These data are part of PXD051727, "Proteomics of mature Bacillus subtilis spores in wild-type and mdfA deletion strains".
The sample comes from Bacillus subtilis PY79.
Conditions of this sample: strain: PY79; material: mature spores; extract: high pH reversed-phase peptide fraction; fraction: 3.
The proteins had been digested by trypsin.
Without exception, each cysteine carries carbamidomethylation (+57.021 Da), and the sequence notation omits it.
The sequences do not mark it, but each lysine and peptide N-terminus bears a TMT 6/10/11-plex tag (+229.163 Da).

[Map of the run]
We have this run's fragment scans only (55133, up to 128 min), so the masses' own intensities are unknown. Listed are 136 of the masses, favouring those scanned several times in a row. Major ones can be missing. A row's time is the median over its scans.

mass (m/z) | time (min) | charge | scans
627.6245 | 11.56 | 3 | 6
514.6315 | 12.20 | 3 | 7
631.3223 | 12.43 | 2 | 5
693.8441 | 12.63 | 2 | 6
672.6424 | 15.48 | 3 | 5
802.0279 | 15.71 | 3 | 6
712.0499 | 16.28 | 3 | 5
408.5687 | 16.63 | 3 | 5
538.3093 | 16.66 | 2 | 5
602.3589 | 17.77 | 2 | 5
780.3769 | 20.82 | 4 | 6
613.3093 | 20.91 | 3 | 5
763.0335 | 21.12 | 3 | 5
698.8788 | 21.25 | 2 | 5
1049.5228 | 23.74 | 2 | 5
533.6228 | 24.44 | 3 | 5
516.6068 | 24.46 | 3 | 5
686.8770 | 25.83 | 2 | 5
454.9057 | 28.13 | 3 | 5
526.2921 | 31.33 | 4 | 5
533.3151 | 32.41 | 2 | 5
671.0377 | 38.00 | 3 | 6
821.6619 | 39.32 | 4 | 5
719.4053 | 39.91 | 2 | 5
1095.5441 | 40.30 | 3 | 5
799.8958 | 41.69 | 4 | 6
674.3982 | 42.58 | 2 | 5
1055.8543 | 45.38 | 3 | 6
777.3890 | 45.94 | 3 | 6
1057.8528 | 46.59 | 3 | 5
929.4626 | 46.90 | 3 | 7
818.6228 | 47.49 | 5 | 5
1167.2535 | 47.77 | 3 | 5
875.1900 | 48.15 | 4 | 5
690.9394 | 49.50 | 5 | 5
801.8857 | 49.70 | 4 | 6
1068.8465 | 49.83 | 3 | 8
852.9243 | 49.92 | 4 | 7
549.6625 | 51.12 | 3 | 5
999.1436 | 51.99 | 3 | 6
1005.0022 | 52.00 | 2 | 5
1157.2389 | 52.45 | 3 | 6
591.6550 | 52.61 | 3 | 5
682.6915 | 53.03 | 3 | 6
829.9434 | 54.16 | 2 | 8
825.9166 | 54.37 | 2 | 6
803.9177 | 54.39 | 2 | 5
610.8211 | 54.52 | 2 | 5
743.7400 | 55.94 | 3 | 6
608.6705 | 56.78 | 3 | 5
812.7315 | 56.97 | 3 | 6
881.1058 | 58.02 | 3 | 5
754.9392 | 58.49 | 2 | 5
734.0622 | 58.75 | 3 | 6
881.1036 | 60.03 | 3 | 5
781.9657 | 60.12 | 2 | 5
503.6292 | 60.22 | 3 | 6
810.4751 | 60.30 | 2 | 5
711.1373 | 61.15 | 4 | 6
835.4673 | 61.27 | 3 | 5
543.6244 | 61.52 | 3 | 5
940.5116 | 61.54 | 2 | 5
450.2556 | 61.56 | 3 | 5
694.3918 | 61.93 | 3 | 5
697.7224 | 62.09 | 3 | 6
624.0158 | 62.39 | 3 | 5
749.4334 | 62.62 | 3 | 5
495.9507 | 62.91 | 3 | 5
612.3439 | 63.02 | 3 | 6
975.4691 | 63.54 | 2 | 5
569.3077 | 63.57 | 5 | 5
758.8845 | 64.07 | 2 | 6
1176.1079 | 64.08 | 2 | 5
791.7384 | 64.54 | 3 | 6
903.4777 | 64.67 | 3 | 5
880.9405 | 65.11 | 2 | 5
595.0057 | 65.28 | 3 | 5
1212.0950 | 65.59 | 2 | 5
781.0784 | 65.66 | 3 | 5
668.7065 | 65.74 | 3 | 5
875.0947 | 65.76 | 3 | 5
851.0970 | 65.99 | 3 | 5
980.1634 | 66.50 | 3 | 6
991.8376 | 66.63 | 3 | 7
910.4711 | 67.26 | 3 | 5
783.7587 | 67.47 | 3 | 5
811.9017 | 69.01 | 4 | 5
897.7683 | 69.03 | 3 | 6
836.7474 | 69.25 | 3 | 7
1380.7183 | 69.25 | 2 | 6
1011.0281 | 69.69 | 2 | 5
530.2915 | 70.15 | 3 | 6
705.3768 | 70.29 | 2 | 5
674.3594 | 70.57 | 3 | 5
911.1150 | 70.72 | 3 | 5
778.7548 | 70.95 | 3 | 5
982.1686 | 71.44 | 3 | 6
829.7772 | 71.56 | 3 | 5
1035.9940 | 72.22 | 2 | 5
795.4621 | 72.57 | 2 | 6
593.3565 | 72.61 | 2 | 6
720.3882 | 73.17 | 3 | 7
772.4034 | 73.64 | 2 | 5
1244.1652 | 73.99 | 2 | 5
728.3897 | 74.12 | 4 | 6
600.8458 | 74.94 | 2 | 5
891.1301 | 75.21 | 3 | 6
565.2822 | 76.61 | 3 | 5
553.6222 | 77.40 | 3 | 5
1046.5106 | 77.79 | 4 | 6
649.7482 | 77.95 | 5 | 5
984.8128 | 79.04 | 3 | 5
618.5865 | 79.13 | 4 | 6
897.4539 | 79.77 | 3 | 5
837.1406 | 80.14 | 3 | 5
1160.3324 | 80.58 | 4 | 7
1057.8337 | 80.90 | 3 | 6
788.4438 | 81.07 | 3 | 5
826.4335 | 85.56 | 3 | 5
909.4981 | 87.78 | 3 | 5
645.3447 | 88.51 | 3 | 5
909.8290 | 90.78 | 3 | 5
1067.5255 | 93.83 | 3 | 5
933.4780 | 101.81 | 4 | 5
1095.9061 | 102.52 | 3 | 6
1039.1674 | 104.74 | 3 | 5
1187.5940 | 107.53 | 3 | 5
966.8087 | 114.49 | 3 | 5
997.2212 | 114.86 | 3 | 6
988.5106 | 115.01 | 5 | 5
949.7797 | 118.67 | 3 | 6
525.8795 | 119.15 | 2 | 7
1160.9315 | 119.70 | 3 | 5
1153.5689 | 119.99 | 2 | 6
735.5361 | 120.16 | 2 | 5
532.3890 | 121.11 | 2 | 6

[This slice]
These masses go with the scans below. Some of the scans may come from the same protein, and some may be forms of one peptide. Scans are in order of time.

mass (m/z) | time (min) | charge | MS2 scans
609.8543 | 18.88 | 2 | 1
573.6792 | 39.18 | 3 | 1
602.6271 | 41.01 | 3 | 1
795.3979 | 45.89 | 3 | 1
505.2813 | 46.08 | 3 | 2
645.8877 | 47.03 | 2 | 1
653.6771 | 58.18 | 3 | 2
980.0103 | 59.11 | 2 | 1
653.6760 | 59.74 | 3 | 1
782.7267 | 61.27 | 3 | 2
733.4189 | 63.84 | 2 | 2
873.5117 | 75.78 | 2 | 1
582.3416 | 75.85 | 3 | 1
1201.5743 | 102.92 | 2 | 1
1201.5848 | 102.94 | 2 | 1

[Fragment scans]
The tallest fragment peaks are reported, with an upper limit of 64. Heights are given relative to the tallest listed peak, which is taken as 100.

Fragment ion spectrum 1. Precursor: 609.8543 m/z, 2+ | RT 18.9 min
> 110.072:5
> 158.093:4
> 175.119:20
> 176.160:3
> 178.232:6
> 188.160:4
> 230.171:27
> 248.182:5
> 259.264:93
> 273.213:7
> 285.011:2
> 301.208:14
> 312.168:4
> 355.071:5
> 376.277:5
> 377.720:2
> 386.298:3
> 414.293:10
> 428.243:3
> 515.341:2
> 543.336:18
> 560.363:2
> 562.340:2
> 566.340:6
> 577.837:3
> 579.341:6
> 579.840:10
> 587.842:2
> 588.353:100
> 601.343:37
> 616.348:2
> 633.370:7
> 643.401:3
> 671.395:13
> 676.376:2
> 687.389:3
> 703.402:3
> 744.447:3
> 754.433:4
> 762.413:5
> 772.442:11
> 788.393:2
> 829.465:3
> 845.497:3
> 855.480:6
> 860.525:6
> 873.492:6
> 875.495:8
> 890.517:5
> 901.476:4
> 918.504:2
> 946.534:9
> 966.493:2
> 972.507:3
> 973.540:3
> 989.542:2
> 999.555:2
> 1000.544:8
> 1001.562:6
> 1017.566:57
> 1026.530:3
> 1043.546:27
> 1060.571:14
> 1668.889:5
Putative peptide: AIEGGADK - 0.35
Identified fragments:
230.171 → intact tag
273.213 → a1
301.208 → b1
376.277 → y1
386.298 → a2
414.293 → b2
515.341 → a3
543.336 → b3
562.340 → y3
601.343 → precursor-NH3 2+
918.504 → y7

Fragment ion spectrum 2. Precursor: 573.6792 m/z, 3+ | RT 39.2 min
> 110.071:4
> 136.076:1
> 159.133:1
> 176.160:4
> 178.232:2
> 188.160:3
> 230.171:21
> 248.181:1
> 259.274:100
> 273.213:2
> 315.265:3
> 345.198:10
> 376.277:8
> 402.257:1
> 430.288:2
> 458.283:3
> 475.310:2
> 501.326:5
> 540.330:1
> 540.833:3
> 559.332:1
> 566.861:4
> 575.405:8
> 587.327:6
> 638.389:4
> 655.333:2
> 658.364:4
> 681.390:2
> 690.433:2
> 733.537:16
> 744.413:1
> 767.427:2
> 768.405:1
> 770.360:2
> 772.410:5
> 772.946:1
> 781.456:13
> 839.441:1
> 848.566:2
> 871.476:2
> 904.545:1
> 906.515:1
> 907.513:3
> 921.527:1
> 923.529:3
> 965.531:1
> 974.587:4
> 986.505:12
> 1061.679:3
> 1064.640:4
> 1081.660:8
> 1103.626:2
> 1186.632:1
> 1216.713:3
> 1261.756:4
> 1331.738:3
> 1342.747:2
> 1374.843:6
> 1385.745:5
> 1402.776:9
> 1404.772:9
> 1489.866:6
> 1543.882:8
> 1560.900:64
Putative peptide: DIEANVDKK - 0.99
Identified fragments:
230.171 → intact tag
345.198 → b1
376.277 → y1
430.288 → a2
458.283 → b2
559.332 → a3
566.861 → y6 2+
587.327 → b3
658.364 → b4
733.537 → y2
744.413 → a5
772.410 → b5
848.566 → y3
871.476 → b6
986.505 → b7
1061.679 → y5
1261.756 → y7
1374.843 → y8

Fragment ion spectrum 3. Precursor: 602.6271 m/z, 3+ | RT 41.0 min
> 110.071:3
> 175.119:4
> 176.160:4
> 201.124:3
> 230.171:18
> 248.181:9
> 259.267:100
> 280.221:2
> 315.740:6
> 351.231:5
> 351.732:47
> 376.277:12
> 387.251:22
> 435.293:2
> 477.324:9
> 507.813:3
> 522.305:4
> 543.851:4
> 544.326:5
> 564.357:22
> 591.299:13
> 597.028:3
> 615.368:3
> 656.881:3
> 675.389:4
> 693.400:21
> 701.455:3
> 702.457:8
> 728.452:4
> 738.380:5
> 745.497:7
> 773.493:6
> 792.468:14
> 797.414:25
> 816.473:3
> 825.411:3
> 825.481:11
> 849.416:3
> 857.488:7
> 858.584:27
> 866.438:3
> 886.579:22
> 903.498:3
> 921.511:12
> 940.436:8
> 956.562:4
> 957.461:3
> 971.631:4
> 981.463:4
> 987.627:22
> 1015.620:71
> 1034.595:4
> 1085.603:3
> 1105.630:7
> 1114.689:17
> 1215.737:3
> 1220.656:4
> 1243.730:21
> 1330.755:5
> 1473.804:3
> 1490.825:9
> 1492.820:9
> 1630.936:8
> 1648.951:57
Putative peptide: Q(-nh3)YSPHDQSESFLR - 0.40
Identified fragments:
110.071 → immonium H
175.119 → y1
230.171 → intact tag
522.305 → y4
591.299 → b3
738.380 → y6
797.414 → a5
825.411 → b5
849.416 → y7-NH3
866.438 → y7
940.436 → b6
981.463 → y8

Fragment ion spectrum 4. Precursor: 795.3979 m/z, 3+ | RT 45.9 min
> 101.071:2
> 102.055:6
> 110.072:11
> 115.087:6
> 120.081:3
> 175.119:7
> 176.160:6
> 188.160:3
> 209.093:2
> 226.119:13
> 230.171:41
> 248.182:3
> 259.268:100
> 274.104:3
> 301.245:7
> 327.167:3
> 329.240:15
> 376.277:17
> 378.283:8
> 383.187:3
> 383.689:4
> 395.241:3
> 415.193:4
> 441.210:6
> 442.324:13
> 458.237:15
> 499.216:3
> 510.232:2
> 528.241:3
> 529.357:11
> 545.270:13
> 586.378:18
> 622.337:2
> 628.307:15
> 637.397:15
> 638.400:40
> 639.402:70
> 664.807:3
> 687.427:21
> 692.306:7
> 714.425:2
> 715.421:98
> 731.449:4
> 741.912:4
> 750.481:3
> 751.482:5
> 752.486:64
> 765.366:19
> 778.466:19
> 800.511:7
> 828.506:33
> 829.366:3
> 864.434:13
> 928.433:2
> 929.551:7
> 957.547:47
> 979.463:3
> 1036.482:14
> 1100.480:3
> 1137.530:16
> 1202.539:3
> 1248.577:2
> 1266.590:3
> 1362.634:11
Putative peptide: VLSGEIEPQTGDVHM(ox)SPGER with an M+1 precursor - 0.99
Identified fragments:
101.071 → immonium Q
102.055 → immonium E
110.072 → immonium H
175.119 → y1
230.171 → intact tag
274.104 → internal-SGE
301.245 → a1
327.167 → internal-PQT
329.240 → b1
441.210 → y4-NH3
442.324 → b2
458.237 → y4
499.216 → internal-PQTGD
528.241 → y5-NH3
529.357 → b3
545.270 → y5
586.378 → b4
628.307 → y6-CH4SO
687.427 → a5
692.306 → y6
715.421 → b5
765.366 → y7-CH4SO
800.511 → a6
828.506 → b6
829.366 → y7
864.434 → y8-CH4SO
928.433 → y8
929.551 → a7
957.547 → b7
979.463 → y9-CH4SO
1036.482 → y10-CH4SO
1100.480 → y10
1137.530 → y11-CH4SO

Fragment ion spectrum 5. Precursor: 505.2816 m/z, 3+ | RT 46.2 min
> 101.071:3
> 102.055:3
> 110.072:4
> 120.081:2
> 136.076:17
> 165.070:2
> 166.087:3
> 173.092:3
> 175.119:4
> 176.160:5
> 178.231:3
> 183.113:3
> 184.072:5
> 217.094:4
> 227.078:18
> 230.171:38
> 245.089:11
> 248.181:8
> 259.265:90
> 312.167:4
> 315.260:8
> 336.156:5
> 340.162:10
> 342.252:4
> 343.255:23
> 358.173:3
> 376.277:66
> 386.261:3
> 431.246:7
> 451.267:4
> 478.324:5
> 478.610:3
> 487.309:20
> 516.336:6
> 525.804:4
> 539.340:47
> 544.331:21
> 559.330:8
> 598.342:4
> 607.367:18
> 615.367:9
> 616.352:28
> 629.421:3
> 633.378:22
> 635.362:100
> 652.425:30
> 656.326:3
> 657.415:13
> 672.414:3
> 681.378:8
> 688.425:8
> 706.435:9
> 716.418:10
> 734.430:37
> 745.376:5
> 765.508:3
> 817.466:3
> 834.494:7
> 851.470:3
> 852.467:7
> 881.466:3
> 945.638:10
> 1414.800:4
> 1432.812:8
Putative peptide: LYEVM(ox)QEK - 0.70
Identified fragments:
101.071 → immonium Q
102.055 → immonium E
136.076 → immonium Y
230.171 → intact tag
315.260 → a1
343.255 → b1
376.277 → y1
478.324 → a2
487.309 → y2-H2O
607.367 → a3
615.367 → y3-H2O
616.352 → y3-NH3
633.378 → y3
635.362 → b3
706.435 → a4
716.418 → b4-H2O
734.430 → b4
817.466 → b5-CH4SO
881.466 → b5

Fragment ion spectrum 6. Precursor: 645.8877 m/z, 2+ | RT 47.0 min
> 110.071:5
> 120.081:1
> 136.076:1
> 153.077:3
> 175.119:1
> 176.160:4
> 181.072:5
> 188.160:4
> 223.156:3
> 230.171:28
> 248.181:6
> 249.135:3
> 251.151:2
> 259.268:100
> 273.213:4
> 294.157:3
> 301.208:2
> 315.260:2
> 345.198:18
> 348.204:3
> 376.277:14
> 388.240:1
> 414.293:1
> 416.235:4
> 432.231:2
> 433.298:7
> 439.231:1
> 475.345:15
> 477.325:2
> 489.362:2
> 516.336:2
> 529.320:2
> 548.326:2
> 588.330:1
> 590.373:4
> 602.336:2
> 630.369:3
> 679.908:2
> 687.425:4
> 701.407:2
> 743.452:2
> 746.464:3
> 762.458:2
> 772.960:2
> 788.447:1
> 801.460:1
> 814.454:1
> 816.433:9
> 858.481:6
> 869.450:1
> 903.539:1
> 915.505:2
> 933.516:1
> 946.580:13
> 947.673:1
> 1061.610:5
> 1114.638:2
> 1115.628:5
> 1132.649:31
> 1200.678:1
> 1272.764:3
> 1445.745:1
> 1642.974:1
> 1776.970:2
Putative peptide: ALIDTDGK - 0.40 or ALDITDGK - 0.20
The peaks leave doubt about the order of one residue pair.
Identified fragments for the first candidate:
230.171 → intact tag
273.213 → a1
301.208 → b1
376.277 → y1
414.293 → b2
433.298 → y2
548.326 → y3
743.452 → b5
858.481 → b6
915.505 → b7

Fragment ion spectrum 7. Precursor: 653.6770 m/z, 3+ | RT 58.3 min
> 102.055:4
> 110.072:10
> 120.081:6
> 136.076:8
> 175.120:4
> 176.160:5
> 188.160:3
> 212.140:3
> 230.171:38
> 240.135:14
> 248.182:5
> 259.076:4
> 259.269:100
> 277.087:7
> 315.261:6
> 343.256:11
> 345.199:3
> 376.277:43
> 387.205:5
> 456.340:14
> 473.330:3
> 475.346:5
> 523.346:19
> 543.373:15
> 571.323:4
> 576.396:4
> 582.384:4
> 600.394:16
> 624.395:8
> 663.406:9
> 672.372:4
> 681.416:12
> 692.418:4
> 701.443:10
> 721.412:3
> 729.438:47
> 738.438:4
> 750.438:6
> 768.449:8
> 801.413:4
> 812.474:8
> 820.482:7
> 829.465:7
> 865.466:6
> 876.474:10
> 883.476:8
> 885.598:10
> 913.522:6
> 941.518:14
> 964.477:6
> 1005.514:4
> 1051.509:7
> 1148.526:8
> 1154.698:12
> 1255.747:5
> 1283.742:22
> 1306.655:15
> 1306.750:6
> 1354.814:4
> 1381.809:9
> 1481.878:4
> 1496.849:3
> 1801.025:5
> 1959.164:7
Putative peptide: IISGEM(ox)EADSGTFK - 0.99
Identified fragments:
102.055 → immonium E
120.081 → immonium F
230.171 → intact tag
315.261 → a1
343.256 → b1
376.277 → y1
456.340 → b2
523.346 → y2
543.373 → b3
582.384 → b4-H2O
600.394 → b4
624.395 → y3
663.406 → y4-H2O
681.416 → y4
701.443 → a5
729.438 → b5
750.438 → y5-H2O
768.449 → y5
812.474 → b6-CH4SO
865.466 → y6-H2O
876.474 → b6
883.476 → y6
941.518 → b7-CH4SO
1005.514 → b7

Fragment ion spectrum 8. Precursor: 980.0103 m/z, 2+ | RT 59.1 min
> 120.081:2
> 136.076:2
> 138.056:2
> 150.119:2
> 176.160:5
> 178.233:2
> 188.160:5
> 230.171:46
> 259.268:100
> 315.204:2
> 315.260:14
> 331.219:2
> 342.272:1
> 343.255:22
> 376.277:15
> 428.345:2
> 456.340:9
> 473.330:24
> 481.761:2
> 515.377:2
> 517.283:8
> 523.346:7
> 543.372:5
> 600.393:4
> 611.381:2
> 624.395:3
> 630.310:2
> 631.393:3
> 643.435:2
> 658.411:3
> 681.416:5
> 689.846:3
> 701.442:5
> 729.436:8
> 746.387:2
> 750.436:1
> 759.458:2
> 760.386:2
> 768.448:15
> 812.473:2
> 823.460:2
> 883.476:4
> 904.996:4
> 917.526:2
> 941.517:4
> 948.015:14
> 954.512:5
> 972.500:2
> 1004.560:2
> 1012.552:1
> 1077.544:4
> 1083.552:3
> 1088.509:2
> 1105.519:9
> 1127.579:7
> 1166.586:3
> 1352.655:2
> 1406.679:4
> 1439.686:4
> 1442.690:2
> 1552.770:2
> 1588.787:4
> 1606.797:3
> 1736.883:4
Same neutral mass as scan 7, at another charge. The peaks in common include scan 7's b4, b5, y1, y2, y3, y4, y5 and y6.
Putative peptide: IISGEM(ox)EADSGTFK - 0.99
Identified fragments:
120.081 → immonium F
230.171 → intact tag
315.260 → a1
343.255 → b1
376.277 → y1
428.345 → a2
456.340 → b2
515.377 → a3
523.346 → y2
543.372 → b3
600.393 → b4
624.395 → y3
681.416 → y4
701.442 → a5
729.436 → b5
750.436 → y5-H2O
768.448 → y5
812.473 → b6-CH4SO
883.476 → y6
941.517 → b7-CH4SO
948.015 → precursor-CH4SO 2+
954.512 → y7
1012.552 → b8-CH4SO
1083.552 → y8
1127.579 → b9-CH4SO
1166.586 → y9-CH4SO
1352.655 → y11-CH4SO
1439.686 → y12-CH4SO
1552.770 → y13-CH4SO
Probable co-eluting peptide: TADTTRDDM(ox)AFLSYTSGTTGQPK (3+, m/z 980.16): y2 473.330, b3 517.283, y4 658.411, y5 759.458, y7 917.526, y8 1004.560

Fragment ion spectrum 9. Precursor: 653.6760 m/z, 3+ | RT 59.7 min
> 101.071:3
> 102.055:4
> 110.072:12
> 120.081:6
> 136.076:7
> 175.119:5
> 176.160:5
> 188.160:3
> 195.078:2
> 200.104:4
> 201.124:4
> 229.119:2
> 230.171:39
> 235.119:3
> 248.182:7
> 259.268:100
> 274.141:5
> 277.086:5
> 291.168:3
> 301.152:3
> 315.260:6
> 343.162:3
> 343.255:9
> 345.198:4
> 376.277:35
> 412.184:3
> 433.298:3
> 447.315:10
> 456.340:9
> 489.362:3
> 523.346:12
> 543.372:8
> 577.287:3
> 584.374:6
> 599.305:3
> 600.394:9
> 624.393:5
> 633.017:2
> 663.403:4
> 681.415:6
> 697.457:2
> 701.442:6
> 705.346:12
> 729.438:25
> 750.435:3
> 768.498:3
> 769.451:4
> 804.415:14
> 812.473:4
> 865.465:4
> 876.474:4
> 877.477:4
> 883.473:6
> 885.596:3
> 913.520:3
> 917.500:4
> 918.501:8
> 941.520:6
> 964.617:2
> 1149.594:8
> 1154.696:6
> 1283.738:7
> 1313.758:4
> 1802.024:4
Same neutral mass as scan 8, in a different charge state. Shared peaks include scan 8's b3, b4, b5, y1, y2, y3, y4 and y6.
Putative peptide: IISGEM(ox)EADSGTFK - 0.99
Identified fragments:
102.055 → immonium E
120.081 → immonium F
230.171 → intact tag
315.260 → a1
343.255 → b1
376.277 → y1
456.340 → b2
523.346 → y2
543.372 → b3
600.394 → b4
624.393 → y3
663.403 → y4-H2O
681.415 → y4
701.442 → a5
729.438 → b5
750.435 → y5-H2O
812.473 → b6-CH4SO
865.465 → y6-H2O
876.474 → b6
877.477 → b6 M+1
883.473 → y6
941.520 → b7-CH4SO

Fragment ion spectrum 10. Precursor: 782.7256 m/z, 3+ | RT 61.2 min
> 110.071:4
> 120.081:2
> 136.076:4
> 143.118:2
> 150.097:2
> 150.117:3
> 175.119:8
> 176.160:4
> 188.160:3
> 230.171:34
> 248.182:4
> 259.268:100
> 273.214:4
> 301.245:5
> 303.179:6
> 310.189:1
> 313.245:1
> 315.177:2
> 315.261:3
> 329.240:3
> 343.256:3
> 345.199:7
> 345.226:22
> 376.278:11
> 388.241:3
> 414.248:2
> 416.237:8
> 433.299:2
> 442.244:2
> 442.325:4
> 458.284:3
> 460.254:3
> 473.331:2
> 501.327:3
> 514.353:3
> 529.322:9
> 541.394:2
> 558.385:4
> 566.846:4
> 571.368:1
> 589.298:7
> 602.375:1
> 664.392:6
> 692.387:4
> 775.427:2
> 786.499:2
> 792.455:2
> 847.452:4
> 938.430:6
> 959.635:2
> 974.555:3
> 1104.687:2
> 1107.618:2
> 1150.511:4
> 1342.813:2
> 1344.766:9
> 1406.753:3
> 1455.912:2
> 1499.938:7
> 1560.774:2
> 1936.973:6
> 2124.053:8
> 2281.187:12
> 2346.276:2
Putative peptide: DAIYM(ox)KPDFSDEDGIR - 0.99
Identified fragments:
120.081 → immonium F
136.076 → immonium Y
175.119 → y1
230.171 → intact tag
345.199 → b1
345.226 → y3
388.241 → a2
416.237 → b2
442.244 → y4-H2O
460.254 → y4
501.327 → a3
529.322 → b3
589.298 → y5
664.392 → a4
692.387 → b4
775.427 → b5-CH4SO
938.430 → y8
1150.511 → y10
1344.766 → b8-CH4SO

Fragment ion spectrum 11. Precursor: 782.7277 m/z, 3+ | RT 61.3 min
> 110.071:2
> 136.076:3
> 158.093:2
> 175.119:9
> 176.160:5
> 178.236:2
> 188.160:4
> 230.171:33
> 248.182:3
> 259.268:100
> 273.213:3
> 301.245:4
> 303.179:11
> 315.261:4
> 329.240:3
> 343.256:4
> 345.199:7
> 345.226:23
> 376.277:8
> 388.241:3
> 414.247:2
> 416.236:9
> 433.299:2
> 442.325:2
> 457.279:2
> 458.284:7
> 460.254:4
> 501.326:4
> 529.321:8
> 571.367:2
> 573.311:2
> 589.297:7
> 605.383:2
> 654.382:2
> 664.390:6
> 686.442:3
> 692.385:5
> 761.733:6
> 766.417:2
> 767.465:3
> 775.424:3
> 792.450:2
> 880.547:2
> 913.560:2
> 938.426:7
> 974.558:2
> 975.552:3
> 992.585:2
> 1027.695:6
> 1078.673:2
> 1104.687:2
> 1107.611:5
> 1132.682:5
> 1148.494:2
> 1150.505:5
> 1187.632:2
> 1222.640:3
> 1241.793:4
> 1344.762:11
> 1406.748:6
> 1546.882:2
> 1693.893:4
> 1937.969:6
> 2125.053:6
Same precursor as scan 10 and at about the same time. The peaks in common include scan 10's b3, b4, y1, y3, y4, y5, y8 and y10.
Putative peptide: DAIYM(ox)KPDFSDEDGIR - 0.99
Identified fragments:
136.076 → immonium Y
158.093 → y1-NH3
175.119 → y1
230.171 → intact tag
345.199 → b1
345.226 → y3
388.241 → a2
416.236 → b2
460.254 → y4
501.326 → a3
529.321 → b3
589.297 → y5
664.390 → a4
692.385 → b4
775.424 → b5-CH4SO
938.426 → y8
1132.682 → b6-CH4SO
1150.505 → y10
1344.762 → b8-CH4SO
1693.893 → b11-CH4SO
1937.969 → b13-CH4SO

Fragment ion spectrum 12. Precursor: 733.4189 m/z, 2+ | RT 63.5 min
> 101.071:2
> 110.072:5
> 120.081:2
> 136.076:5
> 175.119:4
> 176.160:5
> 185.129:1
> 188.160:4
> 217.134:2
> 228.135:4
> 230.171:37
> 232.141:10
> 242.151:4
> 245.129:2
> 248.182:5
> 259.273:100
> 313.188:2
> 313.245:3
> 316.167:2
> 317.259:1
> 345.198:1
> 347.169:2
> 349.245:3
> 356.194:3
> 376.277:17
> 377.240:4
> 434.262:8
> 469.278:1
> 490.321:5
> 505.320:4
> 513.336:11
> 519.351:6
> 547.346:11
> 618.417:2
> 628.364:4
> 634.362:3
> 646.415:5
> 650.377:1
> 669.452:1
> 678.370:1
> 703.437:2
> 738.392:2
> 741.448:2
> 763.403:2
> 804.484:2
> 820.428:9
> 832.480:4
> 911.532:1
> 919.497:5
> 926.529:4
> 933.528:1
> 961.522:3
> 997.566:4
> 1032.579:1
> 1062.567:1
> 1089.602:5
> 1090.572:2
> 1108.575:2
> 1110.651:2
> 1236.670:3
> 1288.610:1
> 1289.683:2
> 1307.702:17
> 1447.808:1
Putative peptide: FGLVGEEEK - 0.99
Identified fragments:
120.081 → immonium F
230.171 → intact tag
349.245 → a1
376.277 → y1
377.240 → b1
434.262 → b2
505.320 → y2
519.351 → a3
547.346 → b3
618.417 → a4
634.362 → y3
646.415 → b4
703.437 → b5
763.403 → y4
804.484 → a6
820.428 → y5
832.480 → b6
919.497 → y6
933.528 → a7
961.522 → b7
1032.579 → y7
1062.567 → a8
1089.602 → y8
1090.572 → b8

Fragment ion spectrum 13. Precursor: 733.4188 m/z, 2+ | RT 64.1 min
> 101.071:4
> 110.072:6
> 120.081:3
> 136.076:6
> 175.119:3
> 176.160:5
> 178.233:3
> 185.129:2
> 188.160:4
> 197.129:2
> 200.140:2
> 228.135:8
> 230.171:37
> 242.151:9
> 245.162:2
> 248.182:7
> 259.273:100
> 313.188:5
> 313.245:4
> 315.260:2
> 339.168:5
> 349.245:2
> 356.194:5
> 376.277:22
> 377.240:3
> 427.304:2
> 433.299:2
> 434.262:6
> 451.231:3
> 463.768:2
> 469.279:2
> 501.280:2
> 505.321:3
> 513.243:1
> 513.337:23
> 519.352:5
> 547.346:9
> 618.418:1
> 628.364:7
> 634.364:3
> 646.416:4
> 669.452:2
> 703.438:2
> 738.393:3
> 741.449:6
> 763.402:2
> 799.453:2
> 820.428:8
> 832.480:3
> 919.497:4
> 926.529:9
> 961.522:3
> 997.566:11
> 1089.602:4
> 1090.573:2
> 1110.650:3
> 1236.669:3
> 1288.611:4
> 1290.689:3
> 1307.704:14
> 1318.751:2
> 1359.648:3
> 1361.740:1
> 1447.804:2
The same precursor as scan 12. Shared peaks include that scan's b8, y1, y2, y3, y4, y5, y6 and y8.
Putative peptide: FGLVGEEEK - 0.99
Identified fragments:
120.081 → immonium F
230.171 → intact tag
349.245 → a1
376.277 → y1
377.240 → b1
434.262 → b2
505.321 → y2
519.352 → a3
547.346 → b3
618.418 → a4
634.364 → y3
646.416 → b4
703.438 → b5
763.402 → y4
820.428 → y5
832.480 → b6
919.497 → y6
961.522 → b7
1089.602 → y8
1090.573 → b8

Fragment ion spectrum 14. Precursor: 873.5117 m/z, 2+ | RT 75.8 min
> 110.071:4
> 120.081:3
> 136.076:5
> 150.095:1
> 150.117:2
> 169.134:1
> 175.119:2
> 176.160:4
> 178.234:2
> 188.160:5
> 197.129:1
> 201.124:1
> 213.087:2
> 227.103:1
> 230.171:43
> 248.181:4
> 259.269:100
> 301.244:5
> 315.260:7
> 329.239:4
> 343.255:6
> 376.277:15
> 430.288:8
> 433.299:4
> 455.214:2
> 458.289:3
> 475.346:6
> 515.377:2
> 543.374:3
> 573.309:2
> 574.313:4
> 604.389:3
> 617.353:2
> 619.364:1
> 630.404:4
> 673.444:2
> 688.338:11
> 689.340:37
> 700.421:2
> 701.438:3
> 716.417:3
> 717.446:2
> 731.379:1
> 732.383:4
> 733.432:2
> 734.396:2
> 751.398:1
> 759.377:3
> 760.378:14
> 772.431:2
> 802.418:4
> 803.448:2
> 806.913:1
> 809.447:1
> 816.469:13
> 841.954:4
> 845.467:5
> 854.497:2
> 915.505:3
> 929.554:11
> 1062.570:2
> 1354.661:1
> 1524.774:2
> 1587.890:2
Putative peptide: ISLSADPVEEVK with an M+1 precursor - 0.99
Identified fragments:
230.171 → intact tag
315.260 → a1
343.255 → b1
376.277 → y1
430.288 → b2
455.214 → internal-PVEE
475.346 → y2
515.377 → a3
543.374 → b3
604.389 → y3
630.404 → b4
673.444 → a5
701.438 → b5
733.432 → y4
816.469 → b6
929.554 → y6

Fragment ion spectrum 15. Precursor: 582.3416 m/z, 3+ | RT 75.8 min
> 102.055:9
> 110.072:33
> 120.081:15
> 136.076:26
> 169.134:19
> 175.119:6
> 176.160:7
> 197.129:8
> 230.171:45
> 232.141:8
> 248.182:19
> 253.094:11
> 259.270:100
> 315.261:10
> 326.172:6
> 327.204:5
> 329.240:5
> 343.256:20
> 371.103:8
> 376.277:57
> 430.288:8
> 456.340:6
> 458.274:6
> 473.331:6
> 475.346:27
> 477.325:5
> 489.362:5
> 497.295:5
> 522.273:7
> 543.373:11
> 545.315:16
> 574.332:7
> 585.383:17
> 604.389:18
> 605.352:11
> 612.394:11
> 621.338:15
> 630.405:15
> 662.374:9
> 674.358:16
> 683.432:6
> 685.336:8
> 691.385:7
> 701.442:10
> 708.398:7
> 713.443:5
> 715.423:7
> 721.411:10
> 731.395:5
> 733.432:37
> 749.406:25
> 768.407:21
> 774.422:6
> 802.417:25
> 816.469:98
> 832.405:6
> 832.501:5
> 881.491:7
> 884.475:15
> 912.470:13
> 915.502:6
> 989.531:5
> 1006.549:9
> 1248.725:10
Putative peptide: ISLSADPVEEVK - 0.99
Identified fragments:
102.055 → immonium E
230.171 → intact tag
315.261 → a1
326.172 → internal-PVE
343.256 → b1
376.277 → y1
430.288 → b2
475.346 → y2
543.373 → b3
604.389 → y3
612.394 → b4-H2O
630.405 → b4
683.432 → b5-H2O
701.442 → b5
715.423 → y4-H2O
733.432 → y4
816.469 → b6
832.501 → y5
Probable co-eluting peptide: VSEEQLFYLM(ox)SR (3+, m/z 582.97): y1 175.119, y4 522.273, b3 545.315, b4 674.358, y5 685.336, b5 802.417, y6 832.405, b6 915.502

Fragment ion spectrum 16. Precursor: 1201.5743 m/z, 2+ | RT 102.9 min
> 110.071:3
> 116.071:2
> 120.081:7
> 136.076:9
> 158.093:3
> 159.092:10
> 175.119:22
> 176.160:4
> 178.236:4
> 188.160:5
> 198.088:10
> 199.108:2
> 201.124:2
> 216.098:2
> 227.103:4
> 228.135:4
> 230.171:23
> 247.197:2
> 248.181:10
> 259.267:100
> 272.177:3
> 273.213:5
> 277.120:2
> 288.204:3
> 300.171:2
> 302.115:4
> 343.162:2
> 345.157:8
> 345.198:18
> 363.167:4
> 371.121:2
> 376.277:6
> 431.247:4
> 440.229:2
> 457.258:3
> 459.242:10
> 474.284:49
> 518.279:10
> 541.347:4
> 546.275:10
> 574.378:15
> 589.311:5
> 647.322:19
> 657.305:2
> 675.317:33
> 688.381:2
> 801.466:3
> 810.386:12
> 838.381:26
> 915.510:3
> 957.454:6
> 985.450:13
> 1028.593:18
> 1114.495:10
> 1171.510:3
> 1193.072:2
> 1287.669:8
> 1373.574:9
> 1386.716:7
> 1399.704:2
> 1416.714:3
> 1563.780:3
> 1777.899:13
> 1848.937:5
Putative peptide: DNSEYFEGSDLNLVDWLR with an M+1 precursor - 0.99
Identified fragments:
120.081 → immonium F
136.076 → immonium Y
158.093 → y1-NH3
159.092 → immonium W
175.119 → y1
228.135 → internal-LN
230.171 → intact tag
272.177 → internal-WL-CO
277.120 → internal-FE
288.204 → y2
300.171 → internal-WL
302.115 → internal-DW
343.162 → internal-DLN
345.198 → b1
431.247 → a2
457.258 → y3-NH3
459.242 → b2
474.284 → y3
518.279 → a3
546.275 → b3
589.311 → y4
647.322 → a4
657.305 → b4-H2O
675.317 → b4
688.381 → y5
801.466 → y6
810.386 → a5
838.381 → b5
915.510 → y7
957.454 → a6
985.450 → b6
1028.593 → y8
1114.495 → b7
1171.510 → b8
1287.669 → y11
1373.574 → b10
1416.714 → y12
1563.780 → y13

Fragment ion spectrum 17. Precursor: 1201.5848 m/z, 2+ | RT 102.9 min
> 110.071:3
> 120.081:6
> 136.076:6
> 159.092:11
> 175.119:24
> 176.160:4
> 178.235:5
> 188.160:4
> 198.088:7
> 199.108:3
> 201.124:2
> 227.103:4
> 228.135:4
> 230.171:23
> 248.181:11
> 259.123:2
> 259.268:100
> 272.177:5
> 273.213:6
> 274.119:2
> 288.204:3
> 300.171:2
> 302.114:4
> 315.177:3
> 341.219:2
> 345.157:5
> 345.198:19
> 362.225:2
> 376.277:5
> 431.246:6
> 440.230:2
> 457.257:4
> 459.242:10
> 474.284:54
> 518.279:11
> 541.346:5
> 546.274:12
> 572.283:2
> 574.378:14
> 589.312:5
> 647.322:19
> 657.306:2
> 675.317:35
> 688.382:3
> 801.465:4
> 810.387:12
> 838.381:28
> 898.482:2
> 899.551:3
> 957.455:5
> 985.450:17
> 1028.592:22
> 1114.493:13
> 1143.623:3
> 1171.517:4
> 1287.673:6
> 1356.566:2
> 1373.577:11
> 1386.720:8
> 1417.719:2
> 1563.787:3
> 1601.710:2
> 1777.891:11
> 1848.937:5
Putative peptide: DNSEYFEGSDLNLVDWLR with an M+1 precursor - 0.99
Identified fragments:
120.081 → immonium F
136.076 → immonium Y
159.092 → immonium W
175.119 → y1
228.135 → internal-LN
230.171 → intact tag
272.177 → internal-WL-CO
274.119 → internal-DW-CO
288.204 → y2
300.171 → internal-WL
302.114 → internal-DW
341.219 → internal-LNL
345.198 → b1
431.246 → a2
457.257 → y3-NH3
459.242 → b2
474.284 → y3
518.279 → a3
546.274 → b3
572.283 → y4-NH3
589.312 → y4
647.322 → a4
657.306 → b4-H2O
675.317 → b4
688.382 → y5
801.465 → y6
810.387 → a5
838.381 → b5
898.482 → y7-NH3
957.455 → a6
985.450 → b6
1028.592 → y8
1114.493 → b7
1143.623 → y9
1171.517 → b8
1287.673 → y11
1373.577 → b10
1563.787 → y13

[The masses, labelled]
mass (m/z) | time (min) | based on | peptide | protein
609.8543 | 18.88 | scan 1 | AIEGGADK (only a guess) | ispG, if the peptide is right
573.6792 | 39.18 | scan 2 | DIEANVDKK | sigE
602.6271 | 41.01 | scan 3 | Q(-nh3)YSPHDQSESFLR (only a guess) | ykpA, if the peptide is right
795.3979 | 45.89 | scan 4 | VLSGEIEPQTGDVHM(ox)SPGER with an M+1 precursor | ykpA
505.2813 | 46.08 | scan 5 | LYEVM(ox)QEK (uncertain) | ykpA, if the peptide is right
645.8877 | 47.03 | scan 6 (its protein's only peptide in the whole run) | ALIDTDGK (only a guess) | Pyocin knob domain-containing protein (A0AC61YW13), if the peptide is right (rests on one peptide)
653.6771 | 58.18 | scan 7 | IISGEM(ox)EADSGTFK | ykpA
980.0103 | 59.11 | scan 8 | IISGEM(ox)EADSGTFK | ykpA
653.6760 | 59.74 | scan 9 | IISGEM(ox)EADSGTFK | ykpA
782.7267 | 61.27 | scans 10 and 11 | DAIYM(ox)KPDFSDEDGIR | ykpA
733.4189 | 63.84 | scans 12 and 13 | FGLVGEEEK | sigE
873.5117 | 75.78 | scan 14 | ISLSADPVEEVK with an M+1 precursor | ispG
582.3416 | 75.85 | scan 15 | ISLSADPVEEVK | ispG
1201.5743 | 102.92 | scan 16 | DNSEYFEGSDLNLVDWLR with an M+1 precursor | ykpA
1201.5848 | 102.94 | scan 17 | DNSEYFEGSDLNLVDWLR with an M+1 precursor | ykpA

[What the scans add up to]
- Scans 2, 12 and 13: 2 peptides of RNA polymerase sigma-E factor (sigE, P06222). These scans cover residues 167-175 and 196-204 of its 239 residues.
- Scans 4, 7, 8, 9, 10, 11, 16 and 17: 4 peptides of Uncharacterized ABC transporter ATP-binding protein YkpA (ykpA, O31716). These scans cover residues 46-65, 100-115, 364-377 and 390-407 of its 540 residues. Scans 3 and 5 may belong here too.